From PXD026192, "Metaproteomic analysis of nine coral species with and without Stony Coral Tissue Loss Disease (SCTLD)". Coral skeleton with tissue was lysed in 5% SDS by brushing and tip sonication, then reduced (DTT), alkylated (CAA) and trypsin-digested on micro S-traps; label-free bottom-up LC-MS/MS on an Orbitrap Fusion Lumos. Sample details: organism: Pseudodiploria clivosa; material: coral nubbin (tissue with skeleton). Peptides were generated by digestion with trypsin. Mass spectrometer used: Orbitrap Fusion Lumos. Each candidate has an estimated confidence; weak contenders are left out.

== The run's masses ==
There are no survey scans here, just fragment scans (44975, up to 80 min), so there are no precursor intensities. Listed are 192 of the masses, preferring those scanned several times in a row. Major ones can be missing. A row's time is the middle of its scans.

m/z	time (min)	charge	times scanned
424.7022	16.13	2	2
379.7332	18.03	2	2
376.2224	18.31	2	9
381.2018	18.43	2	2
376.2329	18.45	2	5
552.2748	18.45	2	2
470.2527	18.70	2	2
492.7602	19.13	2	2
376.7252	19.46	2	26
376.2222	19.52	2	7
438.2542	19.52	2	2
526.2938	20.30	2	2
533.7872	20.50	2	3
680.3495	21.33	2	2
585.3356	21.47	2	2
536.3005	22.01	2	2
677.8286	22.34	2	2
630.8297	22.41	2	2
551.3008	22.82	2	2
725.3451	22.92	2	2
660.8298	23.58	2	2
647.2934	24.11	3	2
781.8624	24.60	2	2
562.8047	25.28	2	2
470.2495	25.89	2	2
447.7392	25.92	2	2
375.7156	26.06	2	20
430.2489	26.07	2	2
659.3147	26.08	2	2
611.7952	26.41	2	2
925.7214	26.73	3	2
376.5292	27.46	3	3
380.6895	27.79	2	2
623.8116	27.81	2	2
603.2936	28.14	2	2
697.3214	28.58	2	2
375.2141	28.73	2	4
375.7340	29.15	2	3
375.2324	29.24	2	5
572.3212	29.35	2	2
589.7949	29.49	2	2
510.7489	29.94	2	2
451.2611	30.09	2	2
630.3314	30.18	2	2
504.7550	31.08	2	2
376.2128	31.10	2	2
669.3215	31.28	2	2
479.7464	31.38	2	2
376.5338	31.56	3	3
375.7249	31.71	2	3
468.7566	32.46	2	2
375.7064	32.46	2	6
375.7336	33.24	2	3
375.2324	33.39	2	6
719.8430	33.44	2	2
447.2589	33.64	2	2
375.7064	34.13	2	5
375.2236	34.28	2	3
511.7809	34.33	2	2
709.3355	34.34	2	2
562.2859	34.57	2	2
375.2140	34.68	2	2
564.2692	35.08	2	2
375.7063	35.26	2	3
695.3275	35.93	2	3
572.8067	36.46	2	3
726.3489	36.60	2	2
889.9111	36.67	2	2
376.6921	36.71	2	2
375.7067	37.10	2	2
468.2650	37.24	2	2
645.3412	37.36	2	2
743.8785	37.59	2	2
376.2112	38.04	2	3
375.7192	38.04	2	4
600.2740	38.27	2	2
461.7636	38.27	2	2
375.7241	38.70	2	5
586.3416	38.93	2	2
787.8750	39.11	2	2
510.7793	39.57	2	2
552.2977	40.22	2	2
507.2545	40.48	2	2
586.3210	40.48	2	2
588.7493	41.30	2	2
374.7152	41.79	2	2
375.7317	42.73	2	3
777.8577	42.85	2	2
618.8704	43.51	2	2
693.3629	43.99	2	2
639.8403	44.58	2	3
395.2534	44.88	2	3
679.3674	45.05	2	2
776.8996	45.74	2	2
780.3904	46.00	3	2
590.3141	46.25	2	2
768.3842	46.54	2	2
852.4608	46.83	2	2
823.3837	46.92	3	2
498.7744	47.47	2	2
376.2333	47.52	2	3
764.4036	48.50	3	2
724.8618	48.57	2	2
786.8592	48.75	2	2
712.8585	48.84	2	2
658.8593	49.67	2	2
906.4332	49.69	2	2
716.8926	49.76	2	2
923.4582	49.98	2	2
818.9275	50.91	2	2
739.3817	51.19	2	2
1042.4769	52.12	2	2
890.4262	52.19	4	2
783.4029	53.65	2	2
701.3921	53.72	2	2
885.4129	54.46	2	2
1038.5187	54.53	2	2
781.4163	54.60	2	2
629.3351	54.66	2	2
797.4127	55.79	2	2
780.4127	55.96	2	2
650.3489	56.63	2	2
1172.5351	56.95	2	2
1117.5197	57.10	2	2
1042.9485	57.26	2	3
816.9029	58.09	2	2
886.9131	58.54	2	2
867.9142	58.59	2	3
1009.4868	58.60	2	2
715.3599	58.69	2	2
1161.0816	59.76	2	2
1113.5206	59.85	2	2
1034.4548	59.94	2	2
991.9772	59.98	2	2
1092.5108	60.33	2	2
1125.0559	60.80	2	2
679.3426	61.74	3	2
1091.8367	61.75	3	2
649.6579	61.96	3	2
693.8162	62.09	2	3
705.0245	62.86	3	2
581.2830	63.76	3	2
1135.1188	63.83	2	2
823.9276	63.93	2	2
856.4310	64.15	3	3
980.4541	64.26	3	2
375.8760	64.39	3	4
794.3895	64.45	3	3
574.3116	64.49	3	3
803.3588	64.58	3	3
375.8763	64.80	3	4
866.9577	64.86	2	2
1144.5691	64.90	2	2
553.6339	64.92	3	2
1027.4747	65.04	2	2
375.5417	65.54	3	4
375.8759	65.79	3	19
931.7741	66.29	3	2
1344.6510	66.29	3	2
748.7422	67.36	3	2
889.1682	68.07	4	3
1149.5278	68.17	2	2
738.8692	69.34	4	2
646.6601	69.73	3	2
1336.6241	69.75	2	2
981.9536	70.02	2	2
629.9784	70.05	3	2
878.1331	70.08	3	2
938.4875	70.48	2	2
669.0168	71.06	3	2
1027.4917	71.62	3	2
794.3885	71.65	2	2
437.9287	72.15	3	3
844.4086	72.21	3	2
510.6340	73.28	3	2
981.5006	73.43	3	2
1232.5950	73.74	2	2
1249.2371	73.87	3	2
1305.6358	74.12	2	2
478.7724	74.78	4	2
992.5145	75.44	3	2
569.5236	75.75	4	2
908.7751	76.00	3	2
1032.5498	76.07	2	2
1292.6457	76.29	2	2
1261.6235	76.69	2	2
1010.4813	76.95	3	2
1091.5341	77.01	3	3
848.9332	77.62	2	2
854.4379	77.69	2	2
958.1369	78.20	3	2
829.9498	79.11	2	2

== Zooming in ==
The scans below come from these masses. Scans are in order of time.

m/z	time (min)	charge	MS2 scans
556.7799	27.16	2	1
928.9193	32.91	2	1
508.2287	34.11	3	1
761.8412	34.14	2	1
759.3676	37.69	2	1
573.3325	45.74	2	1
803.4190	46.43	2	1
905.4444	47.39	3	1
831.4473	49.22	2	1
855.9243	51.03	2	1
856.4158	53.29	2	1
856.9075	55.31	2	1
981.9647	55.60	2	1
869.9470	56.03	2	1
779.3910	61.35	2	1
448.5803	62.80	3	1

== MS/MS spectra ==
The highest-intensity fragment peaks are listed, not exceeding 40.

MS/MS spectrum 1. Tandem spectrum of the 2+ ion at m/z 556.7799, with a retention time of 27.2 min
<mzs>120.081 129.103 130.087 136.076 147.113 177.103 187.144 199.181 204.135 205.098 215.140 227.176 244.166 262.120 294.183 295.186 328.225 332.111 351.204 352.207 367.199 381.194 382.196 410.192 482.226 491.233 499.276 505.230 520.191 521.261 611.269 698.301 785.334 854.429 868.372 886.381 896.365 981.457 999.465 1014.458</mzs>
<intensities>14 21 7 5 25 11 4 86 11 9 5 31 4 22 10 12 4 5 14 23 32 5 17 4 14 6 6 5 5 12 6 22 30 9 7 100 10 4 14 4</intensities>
Ion assignments: {"y1-H2O": 129.103, "y1-NH3": 130.087, "immonium Y": 136.076, "y1": 147.113, "int(LT-CO)": 187.144, "a2": 199.181, "y2": 204.135, "int(LT)": 215.140, "b2": 227.176, "b3": 328.225, "int(SED)": 332.111, "y3": 367.199, "y4": 482.226, "y9-H2O^2": 491.233, "y5": 611.269, "y6": 698.301, "y7": 785.334, "y8-H2O": 868.372, "y8": 886.381, "y9-H2O": 981.457, "y9": 999.465}
Sequences that fit:
  LLTSSEDYGK (confidence 0.99)

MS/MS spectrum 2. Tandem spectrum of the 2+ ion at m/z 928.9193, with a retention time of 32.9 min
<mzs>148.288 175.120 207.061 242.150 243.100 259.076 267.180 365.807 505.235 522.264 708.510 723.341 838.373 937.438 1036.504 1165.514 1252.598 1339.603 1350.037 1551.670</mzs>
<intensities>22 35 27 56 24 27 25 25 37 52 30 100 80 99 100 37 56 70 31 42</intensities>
Ion assignments: {"y1": 175.120, "b2": 242.150, "y4-NH3": 505.235, "y4": 522.264, "y6": 723.341, "y7": 838.373, "y8": 937.438, "y9": 1036.504, "y11": 1252.598, "y12": 1339.603}
Sequences that fit:
  IQEM(+15.99)SSEVVDSNPYSR (confidence 0.99)

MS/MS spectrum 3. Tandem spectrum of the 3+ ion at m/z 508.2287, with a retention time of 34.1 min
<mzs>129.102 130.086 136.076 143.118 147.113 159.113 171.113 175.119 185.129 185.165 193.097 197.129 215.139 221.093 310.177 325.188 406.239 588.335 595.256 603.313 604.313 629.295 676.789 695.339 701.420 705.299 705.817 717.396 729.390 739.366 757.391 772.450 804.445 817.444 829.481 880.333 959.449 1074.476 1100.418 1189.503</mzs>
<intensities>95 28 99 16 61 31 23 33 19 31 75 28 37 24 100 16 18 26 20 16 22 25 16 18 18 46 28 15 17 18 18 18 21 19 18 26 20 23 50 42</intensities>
Ion assignments: {"y1-H2O": 129.102, "y1-NH3": 130.086, "immonium Y": 136.076, "a2": 143.118, "y1": 147.113, "b2": 171.113, "int(GY-CO)": 193.097, "int(GY)": 221.093, "y2": 310.177, "y10^2": 595.256, "y5": 629.295, "y11^2": 676.789, "y12^2": 705.299, "y6": 757.391, "y8": 959.449, "y9": 1074.476, "y10": 1189.503}
Sequences that fit:
  IGYDDSN(+0.98)KGFDYK (confidence 0.95)

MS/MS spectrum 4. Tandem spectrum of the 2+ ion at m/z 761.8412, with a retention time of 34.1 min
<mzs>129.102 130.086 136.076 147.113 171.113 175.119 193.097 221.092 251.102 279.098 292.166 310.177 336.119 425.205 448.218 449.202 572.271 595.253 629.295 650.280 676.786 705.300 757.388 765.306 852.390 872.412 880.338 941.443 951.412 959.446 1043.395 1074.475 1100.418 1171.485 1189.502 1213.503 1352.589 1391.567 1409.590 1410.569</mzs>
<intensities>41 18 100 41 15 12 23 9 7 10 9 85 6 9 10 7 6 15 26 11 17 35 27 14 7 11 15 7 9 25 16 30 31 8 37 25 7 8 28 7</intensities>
The same neutral mass as scan 3, at another charge and at about the same time. Recurring here: scan 3's y5, y6, y8, y9, y10, y10^2, y11^2 and y12^2.
Ion assignments: {"y1-H2O": 129.102, "y1-NH3": 130.086, "immonium Y": 136.076, "y1": 147.113, "b2": 171.113, "int(GY-CO)": 193.097, "int(GY)": 221.092, "int(YD-CO)": 251.102, "int(YD)": 279.098, "y2-H2O": 292.166, "y2": 310.177, "int(GYD)": 336.119, "y3": 425.205, "int(N(+0.98)KGF)": 448.218, "b4": 449.202, "y4": 572.271, "y10^2": 595.253, "y5": 629.295, "y11^2": 676.786, "y12^2": 705.300, "y6": 757.388, "y7": 872.412, "y8-H2O": 941.443, "b9": 951.412, "y8": 959.446, "y9": 1074.475, "y10-H2O": 1171.485, "y10": 1189.502, "b11": 1213.503, "y12-H2O": 1391.567, "y12": 1409.590}
Sequences that fit:
  IGYDDSN(+0.98)KGFDYK (confidence 0.99)

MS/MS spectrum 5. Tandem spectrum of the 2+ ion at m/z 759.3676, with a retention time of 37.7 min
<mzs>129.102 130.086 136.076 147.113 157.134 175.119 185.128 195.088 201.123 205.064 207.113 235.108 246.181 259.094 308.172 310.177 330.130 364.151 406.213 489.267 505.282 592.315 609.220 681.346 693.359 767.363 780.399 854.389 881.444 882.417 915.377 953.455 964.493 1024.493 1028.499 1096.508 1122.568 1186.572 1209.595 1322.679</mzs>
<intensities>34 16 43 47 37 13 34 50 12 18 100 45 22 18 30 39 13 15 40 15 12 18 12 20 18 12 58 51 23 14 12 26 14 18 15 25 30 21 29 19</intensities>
Ion assignments: {"y1-H2O": 129.102, "y1-NH3": 130.086, "immonium Y": 136.076, "y1": 147.113, "a2": 157.134, "b2": 185.128, "y2": 310.177, "y5": 681.346, "y8-CH4SO": 964.493, "y8": 1028.499, "y10-CH4SO": 1122.568, "y10": 1186.572}
Sequences that fit:
  AIM(+15.99)GTM(+15.99)TVEEIYK (confidence 0.99)

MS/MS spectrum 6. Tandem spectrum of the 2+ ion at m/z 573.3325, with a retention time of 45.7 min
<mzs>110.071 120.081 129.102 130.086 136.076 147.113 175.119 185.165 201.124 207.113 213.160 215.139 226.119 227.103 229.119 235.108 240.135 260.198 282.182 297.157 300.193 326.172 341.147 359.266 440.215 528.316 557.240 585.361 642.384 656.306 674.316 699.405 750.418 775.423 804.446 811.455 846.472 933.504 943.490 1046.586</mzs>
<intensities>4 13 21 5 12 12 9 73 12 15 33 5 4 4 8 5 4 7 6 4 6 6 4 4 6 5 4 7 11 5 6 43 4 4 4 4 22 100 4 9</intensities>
Ion assignments: {"immonium F": 120.081, "y1-H2O": 129.102, "y1-NH3": 130.086, "y1": 147.113, "a2": 185.165, "int(LS)": 201.124, "int(SF-CO)": 207.113, "b2": 213.160, "int(PE)": 227.103, "int(EV)": 229.119, "int(SF)": 235.108, "y2": 260.198, "b3-H2O": 282.182, "b3": 300.193, "int(PEV)": 326.172, "int(GGPE)": 341.147, "y3": 359.266, "y5": 585.361, "y6": 642.384, "y7": 699.405, "y8": 846.472, "y9": 933.504, "y10": 1046.586}
Sequences that fit:
  VLSFGGPEVLK (confidence 0.99)

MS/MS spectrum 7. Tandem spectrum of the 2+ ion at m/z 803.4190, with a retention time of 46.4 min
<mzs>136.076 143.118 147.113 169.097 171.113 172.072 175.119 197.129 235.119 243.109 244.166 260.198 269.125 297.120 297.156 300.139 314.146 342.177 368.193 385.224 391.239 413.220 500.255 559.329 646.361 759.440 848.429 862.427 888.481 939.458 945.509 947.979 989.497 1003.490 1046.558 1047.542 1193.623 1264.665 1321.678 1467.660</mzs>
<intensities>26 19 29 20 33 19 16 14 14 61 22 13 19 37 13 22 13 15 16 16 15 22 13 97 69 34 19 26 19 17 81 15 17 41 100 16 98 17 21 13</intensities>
Ion assignments: none
Sequences that fit: none found

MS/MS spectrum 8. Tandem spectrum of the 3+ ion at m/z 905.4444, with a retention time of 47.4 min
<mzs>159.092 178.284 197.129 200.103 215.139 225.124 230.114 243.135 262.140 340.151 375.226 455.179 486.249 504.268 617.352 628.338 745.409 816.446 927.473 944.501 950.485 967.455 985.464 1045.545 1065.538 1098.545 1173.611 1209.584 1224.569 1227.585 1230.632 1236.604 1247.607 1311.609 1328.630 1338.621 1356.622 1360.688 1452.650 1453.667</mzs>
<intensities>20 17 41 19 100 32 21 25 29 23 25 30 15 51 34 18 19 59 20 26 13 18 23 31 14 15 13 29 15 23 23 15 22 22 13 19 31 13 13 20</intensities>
Ion assignments: {"int(QA)": 200.103, "a2": 215.139, "b2-H2O": 225.124, "int(TQ)": 230.114, "b2": 243.135, "y2": 262.140, "b3-H2O": 340.151, "y3": 375.226, "b4-H2O": 455.179, "y4": 504.268, "y5": 617.352, "y6": 745.409, "y7": 816.446, "y8-NH3": 927.473, "y8": 944.501, "b8-H2O": 967.455, "b8": 985.464, "y9": 1045.545, "b9": 1098.545, "y11": 1173.611, "b10-H2O": 1209.584, "b10": 1227.585, "y12": 1230.632, "y22^2": 1236.604, "a11": 1328.630, "b11-H2O": 1338.621, "b11": 1356.622}
Sequences that fit:
  ELDDLNERLEEQGGATQAQIELN(+0.98)K (confidence 0.99)

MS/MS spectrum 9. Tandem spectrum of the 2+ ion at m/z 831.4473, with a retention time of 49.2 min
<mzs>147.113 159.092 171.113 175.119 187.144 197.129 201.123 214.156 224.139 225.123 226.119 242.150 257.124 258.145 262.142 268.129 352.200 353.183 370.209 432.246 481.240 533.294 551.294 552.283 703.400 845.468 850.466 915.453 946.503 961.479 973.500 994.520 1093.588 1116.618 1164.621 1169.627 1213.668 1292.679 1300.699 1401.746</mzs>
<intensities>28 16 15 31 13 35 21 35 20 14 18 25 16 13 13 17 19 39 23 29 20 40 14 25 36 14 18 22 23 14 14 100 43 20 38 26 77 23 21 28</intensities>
Ion assignments: {"y1": 147.113, "int(AV)": 171.113, "a2": 214.156, "b2-H2O": 224.139, "b2-NH3": 225.123, "b2": 242.150, "int(QQ)": 257.124, "y2": 262.142, "b3-H2O": 352.200, "b3-NH3": 353.183, "b3": 370.209, "y4": 432.246, "b4-NH3": 481.240, "y5": 533.294, "b5-H2O": 551.294, "b5-NH3": 552.283, "y7": 703.400, "y8": 850.466, "y10": 994.520, "y11": 1093.588, "y12": 1164.621, "y13": 1292.679}
Sequences that fit:
  QLQQAVGSFGLTGLDK (confidence 0.99)

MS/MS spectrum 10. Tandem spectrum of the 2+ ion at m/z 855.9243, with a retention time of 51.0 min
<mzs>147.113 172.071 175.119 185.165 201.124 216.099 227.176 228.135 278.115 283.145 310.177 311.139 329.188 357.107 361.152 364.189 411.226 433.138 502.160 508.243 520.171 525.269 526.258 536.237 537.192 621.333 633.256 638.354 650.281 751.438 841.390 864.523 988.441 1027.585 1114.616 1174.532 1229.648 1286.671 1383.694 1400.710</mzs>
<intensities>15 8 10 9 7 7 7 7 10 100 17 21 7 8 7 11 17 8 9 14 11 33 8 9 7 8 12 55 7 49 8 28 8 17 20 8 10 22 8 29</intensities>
Ion assignments: {"y1": 147.113, "int(NG)": 172.071, "int(NT)": 216.099, "int(II)": 227.176, "int(LN)": 228.135, "int(YN)": 278.115, "a2": 283.145, "y2": 310.177, "b2": 311.139, "int(SYI)": 364.189, "y3": 411.226, "y4-NH3": 508.243, "y4": 525.269, "y5-NH3": 621.333, "y5": 638.354, "y6": 751.438, "y7": 864.523, "y8": 1027.585, "y9": 1114.616, "y10": 1229.648, "y11": 1286.671, "y12-NH3": 1383.694, "y12": 1400.710}
Sequences that fit:
  FYNGDSYIILNTYK (confidence 0.99)

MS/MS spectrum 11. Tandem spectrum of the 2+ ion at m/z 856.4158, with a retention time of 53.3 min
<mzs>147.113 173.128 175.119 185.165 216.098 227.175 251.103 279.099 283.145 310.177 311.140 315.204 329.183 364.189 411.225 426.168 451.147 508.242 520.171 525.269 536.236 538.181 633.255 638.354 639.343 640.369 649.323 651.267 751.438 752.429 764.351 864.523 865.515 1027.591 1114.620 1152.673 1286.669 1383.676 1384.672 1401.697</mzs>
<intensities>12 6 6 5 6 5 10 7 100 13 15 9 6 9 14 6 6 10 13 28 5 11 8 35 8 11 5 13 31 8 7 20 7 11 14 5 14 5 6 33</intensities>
Against scan 10, this peptide measures about 0.98 Da heavier. The peaks in common include scan 10's y3, y4, y5, y6, y7, y8, y9 and y11. Moved by the same mass: scan 10's y12 to 1401.697.
Ion assignments: {"y1": 147.113, "int(NT)": 216.098, "int(II)": 227.175, "int(SY)": 251.103, "int(YN(+0.98))": 279.099, "a2": 283.145, "y2": 310.177, "b2": 311.140, "int(LNT)": 329.183, "int(SYI)": 364.189, "y3": 411.225, "b3": 426.168, "int(YN(+0.98)GD)": 451.147, "y4-NH3": 508.242, "y4": 525.269, "y5": 638.354, "y6": 751.438, "y7": 864.523, "y8": 1027.591, "y9": 1114.620, "y11": 1286.669, "y12-H2O": 1383.676, "y12-NH3": 1384.672, "y12": 1401.697}
Sequences that fit:
  FYN(+0.98)GDSYIILNTYK (confidence 0.99)

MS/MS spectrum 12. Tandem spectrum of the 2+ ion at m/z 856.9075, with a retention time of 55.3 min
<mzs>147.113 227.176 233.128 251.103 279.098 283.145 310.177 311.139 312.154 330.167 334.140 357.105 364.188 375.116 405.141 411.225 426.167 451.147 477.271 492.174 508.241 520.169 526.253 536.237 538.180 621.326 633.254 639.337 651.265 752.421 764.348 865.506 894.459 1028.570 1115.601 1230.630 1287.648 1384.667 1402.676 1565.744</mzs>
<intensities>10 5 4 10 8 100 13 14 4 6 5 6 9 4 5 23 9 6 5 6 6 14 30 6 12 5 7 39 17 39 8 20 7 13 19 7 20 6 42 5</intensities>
Against scan 11, this peptide measures about 0.98 Da heavier. Shared peaks include that scan's b2, b3, y1, y2 and y3. Shifted by that mass: scan 11's y4 to 526.253, y5 to 639.337, y6 to 752.421, y7 to 865.506, y8 to 1028.570.
Ion assignments: {"y1": 147.113, "int(II)": 227.176, "int(SY)": 251.103, "int(YN(+0.98))": 279.098, "a2": 283.145, "y2": 310.177, "b2": 311.139, "int(LN(+0.98)T-H2O)": 312.154, "int(LN(+0.98)T)": 330.167, "int(SYI)": 364.188, "int(N(+0.98)GDS)": 375.116, "y3": 411.225, "b3": 426.167, "int(YN(+0.98)GD)": 451.147, "int(SYII)": 477.271, "y4-H2O": 508.241, "y4": 526.253, "y5-H2O": 621.326, "y5": 639.337, "y6": 752.421, "y7": 865.506, "y8": 1028.570, "y9": 1115.601, "y10": 1230.630, "y11": 1287.648, "y12-H2O": 1384.667, "y12": 1402.676, "y13": 1565.744}
Sequences that fit:
  FYN(+0.98)GDSYIILN(+0.98)TYK (confidence 0.99)

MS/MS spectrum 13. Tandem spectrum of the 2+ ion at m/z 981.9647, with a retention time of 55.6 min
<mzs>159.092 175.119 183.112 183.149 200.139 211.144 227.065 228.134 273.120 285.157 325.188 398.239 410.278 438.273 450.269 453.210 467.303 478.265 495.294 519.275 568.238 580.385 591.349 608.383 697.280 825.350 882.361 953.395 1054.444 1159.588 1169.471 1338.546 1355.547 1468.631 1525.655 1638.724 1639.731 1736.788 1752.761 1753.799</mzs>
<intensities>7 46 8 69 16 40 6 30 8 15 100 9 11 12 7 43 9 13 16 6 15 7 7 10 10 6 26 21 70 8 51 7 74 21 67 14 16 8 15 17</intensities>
Ion assignments: {"immonium W": 159.092, "y1": 175.119, "a2": 183.149, "int(IN-CO)": 200.139, "b2": 211.144, "int(IN)": 228.134, "y2-NH3": 273.120, "int(NLG)": 285.157, "b3": 325.188, "int(INLG)": 398.239, "a4": 410.278, "b4": 438.273, "y3": 453.210, "b5-NH3": 478.265, "b5": 495.294, "y4": 568.238, "a6": 580.385, "b6-NH3": 591.349, "b6": 608.383, "y5": 697.280, "y7": 882.361, "y8": 953.395, "y9": 1054.444, "y10": 1169.471, "y11": 1355.547, "y12": 1468.631, "y13": 1525.655, "y14": 1638.724, "y14 13C": 1639.731}
Sequences that fit:
  PINLGLWDTAGQEDYDR (confidence 0.99)

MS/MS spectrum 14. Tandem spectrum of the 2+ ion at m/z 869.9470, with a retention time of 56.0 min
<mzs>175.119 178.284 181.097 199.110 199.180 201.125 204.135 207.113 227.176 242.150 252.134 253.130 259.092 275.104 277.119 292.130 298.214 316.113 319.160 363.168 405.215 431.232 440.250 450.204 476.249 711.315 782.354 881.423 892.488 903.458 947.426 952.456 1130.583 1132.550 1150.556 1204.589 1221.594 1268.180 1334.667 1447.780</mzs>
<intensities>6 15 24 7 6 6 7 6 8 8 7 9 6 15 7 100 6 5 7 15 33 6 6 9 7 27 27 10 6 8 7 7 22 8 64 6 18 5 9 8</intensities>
Ion assignments: {"int(PT-H2O)": 181.097, "int(PT)": 199.110, "int(IL-CO)": 199.180, "y2": 204.135, "int(IL)": 227.176, "int(QI)": 242.150, "b2-NH3": 275.104, "b2": 292.130, "int(ILA)": 298.214, "y3": 319.160, "b3": 405.215, "int(PTAVA)": 440.250, "y4": 450.204, "y7": 711.315, "y8": 782.354, "y9": 881.423, "y10": 952.456, "y12-H2O": 1132.550, "y12": 1150.556, "y13": 1221.594, "y14": 1334.667, "y15": 1447.780}
Sequences that fit:
  YQILAPTAVAGGFMDGK (confidence 0.99)

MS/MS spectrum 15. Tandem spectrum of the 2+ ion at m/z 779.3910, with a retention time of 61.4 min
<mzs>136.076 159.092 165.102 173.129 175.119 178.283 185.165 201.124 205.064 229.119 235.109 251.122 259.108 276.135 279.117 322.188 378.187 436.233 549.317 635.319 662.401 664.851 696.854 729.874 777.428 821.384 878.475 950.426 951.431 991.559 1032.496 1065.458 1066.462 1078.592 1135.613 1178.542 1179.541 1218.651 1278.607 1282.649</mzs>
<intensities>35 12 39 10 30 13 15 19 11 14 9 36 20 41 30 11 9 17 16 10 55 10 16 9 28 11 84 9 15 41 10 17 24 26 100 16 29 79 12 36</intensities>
Ion assignments: {"int(SI-CO)": 173.129, "y1": 175.119, "int(SI)": 201.124, "int(M(+15.99)G)": 205.064, "int(DL)": 229.119, "b2-NH3": 259.108, "b2": 276.135, "y2": 322.188, "y3": 436.233, "y4": 549.317, "y5": 662.401, "y12-H2O^2": 696.854, "y6": 777.428, "y7": 878.475, "y8": 991.559, "y9": 1078.592, "y10": 1135.613, "y11-CH4SO": 1218.651, "y11": 1282.649}
Sequences that fit:
  FQM(+15.99)GSITDLLNFR (confidence 0.99)

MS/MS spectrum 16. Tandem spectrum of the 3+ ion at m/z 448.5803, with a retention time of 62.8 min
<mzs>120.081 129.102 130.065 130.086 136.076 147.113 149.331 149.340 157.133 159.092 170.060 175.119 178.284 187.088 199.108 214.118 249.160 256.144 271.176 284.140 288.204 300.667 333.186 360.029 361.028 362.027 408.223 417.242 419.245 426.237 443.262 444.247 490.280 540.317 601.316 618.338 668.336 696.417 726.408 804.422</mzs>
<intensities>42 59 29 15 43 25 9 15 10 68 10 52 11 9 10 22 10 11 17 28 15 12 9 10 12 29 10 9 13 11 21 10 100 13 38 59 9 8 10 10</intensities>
Ion assignments: {"immonium W": 159.092, "y1": 175.119, "int(PW-CO)": 256.144, "y2-NH3": 271.176, "int(PW)": 284.140, "y2": 288.204, "y3": 419.245, "b4-NH3": 426.237, "b4": 443.262, "y4": 490.280, "b5": 540.317, "y5-NH3": 601.316, "y5": 618.338, "y6": 804.422}
Sequences that fit:
  KNSIPWQAMLR (confidence 0.99)

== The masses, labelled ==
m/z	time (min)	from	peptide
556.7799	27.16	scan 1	LLTSSEDYGK
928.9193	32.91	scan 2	IQEM(+15.99)SSEVVDSNPYSR
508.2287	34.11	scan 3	IGYDDSN(+0.98)KGFDYK
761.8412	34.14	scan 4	IGYDDSN(+0.98)KGFDYK
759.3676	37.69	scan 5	AIM(+15.99)GTM(+15.99)TVEEIYK
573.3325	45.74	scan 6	VLSFGGPEVLK
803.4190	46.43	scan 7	unlabelled
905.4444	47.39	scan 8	ELDDLNERLEEQGGATQAQIELN(+0.98)K
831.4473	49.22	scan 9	QLQQAVGSFGLTGLDK
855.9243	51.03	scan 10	FYNGDSYIILNTYK
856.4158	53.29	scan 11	FYN(+0.98)GDSYIILNTYK
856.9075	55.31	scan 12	FYN(+0.98)GDSYIILN(+0.98)TYK
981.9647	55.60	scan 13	PINLGLWDTAGQEDYDR
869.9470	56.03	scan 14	YQILAPTAVAGGFMDGK
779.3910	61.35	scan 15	FQM(+15.99)GSITDLLNFR
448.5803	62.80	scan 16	KNSIPWQAMLR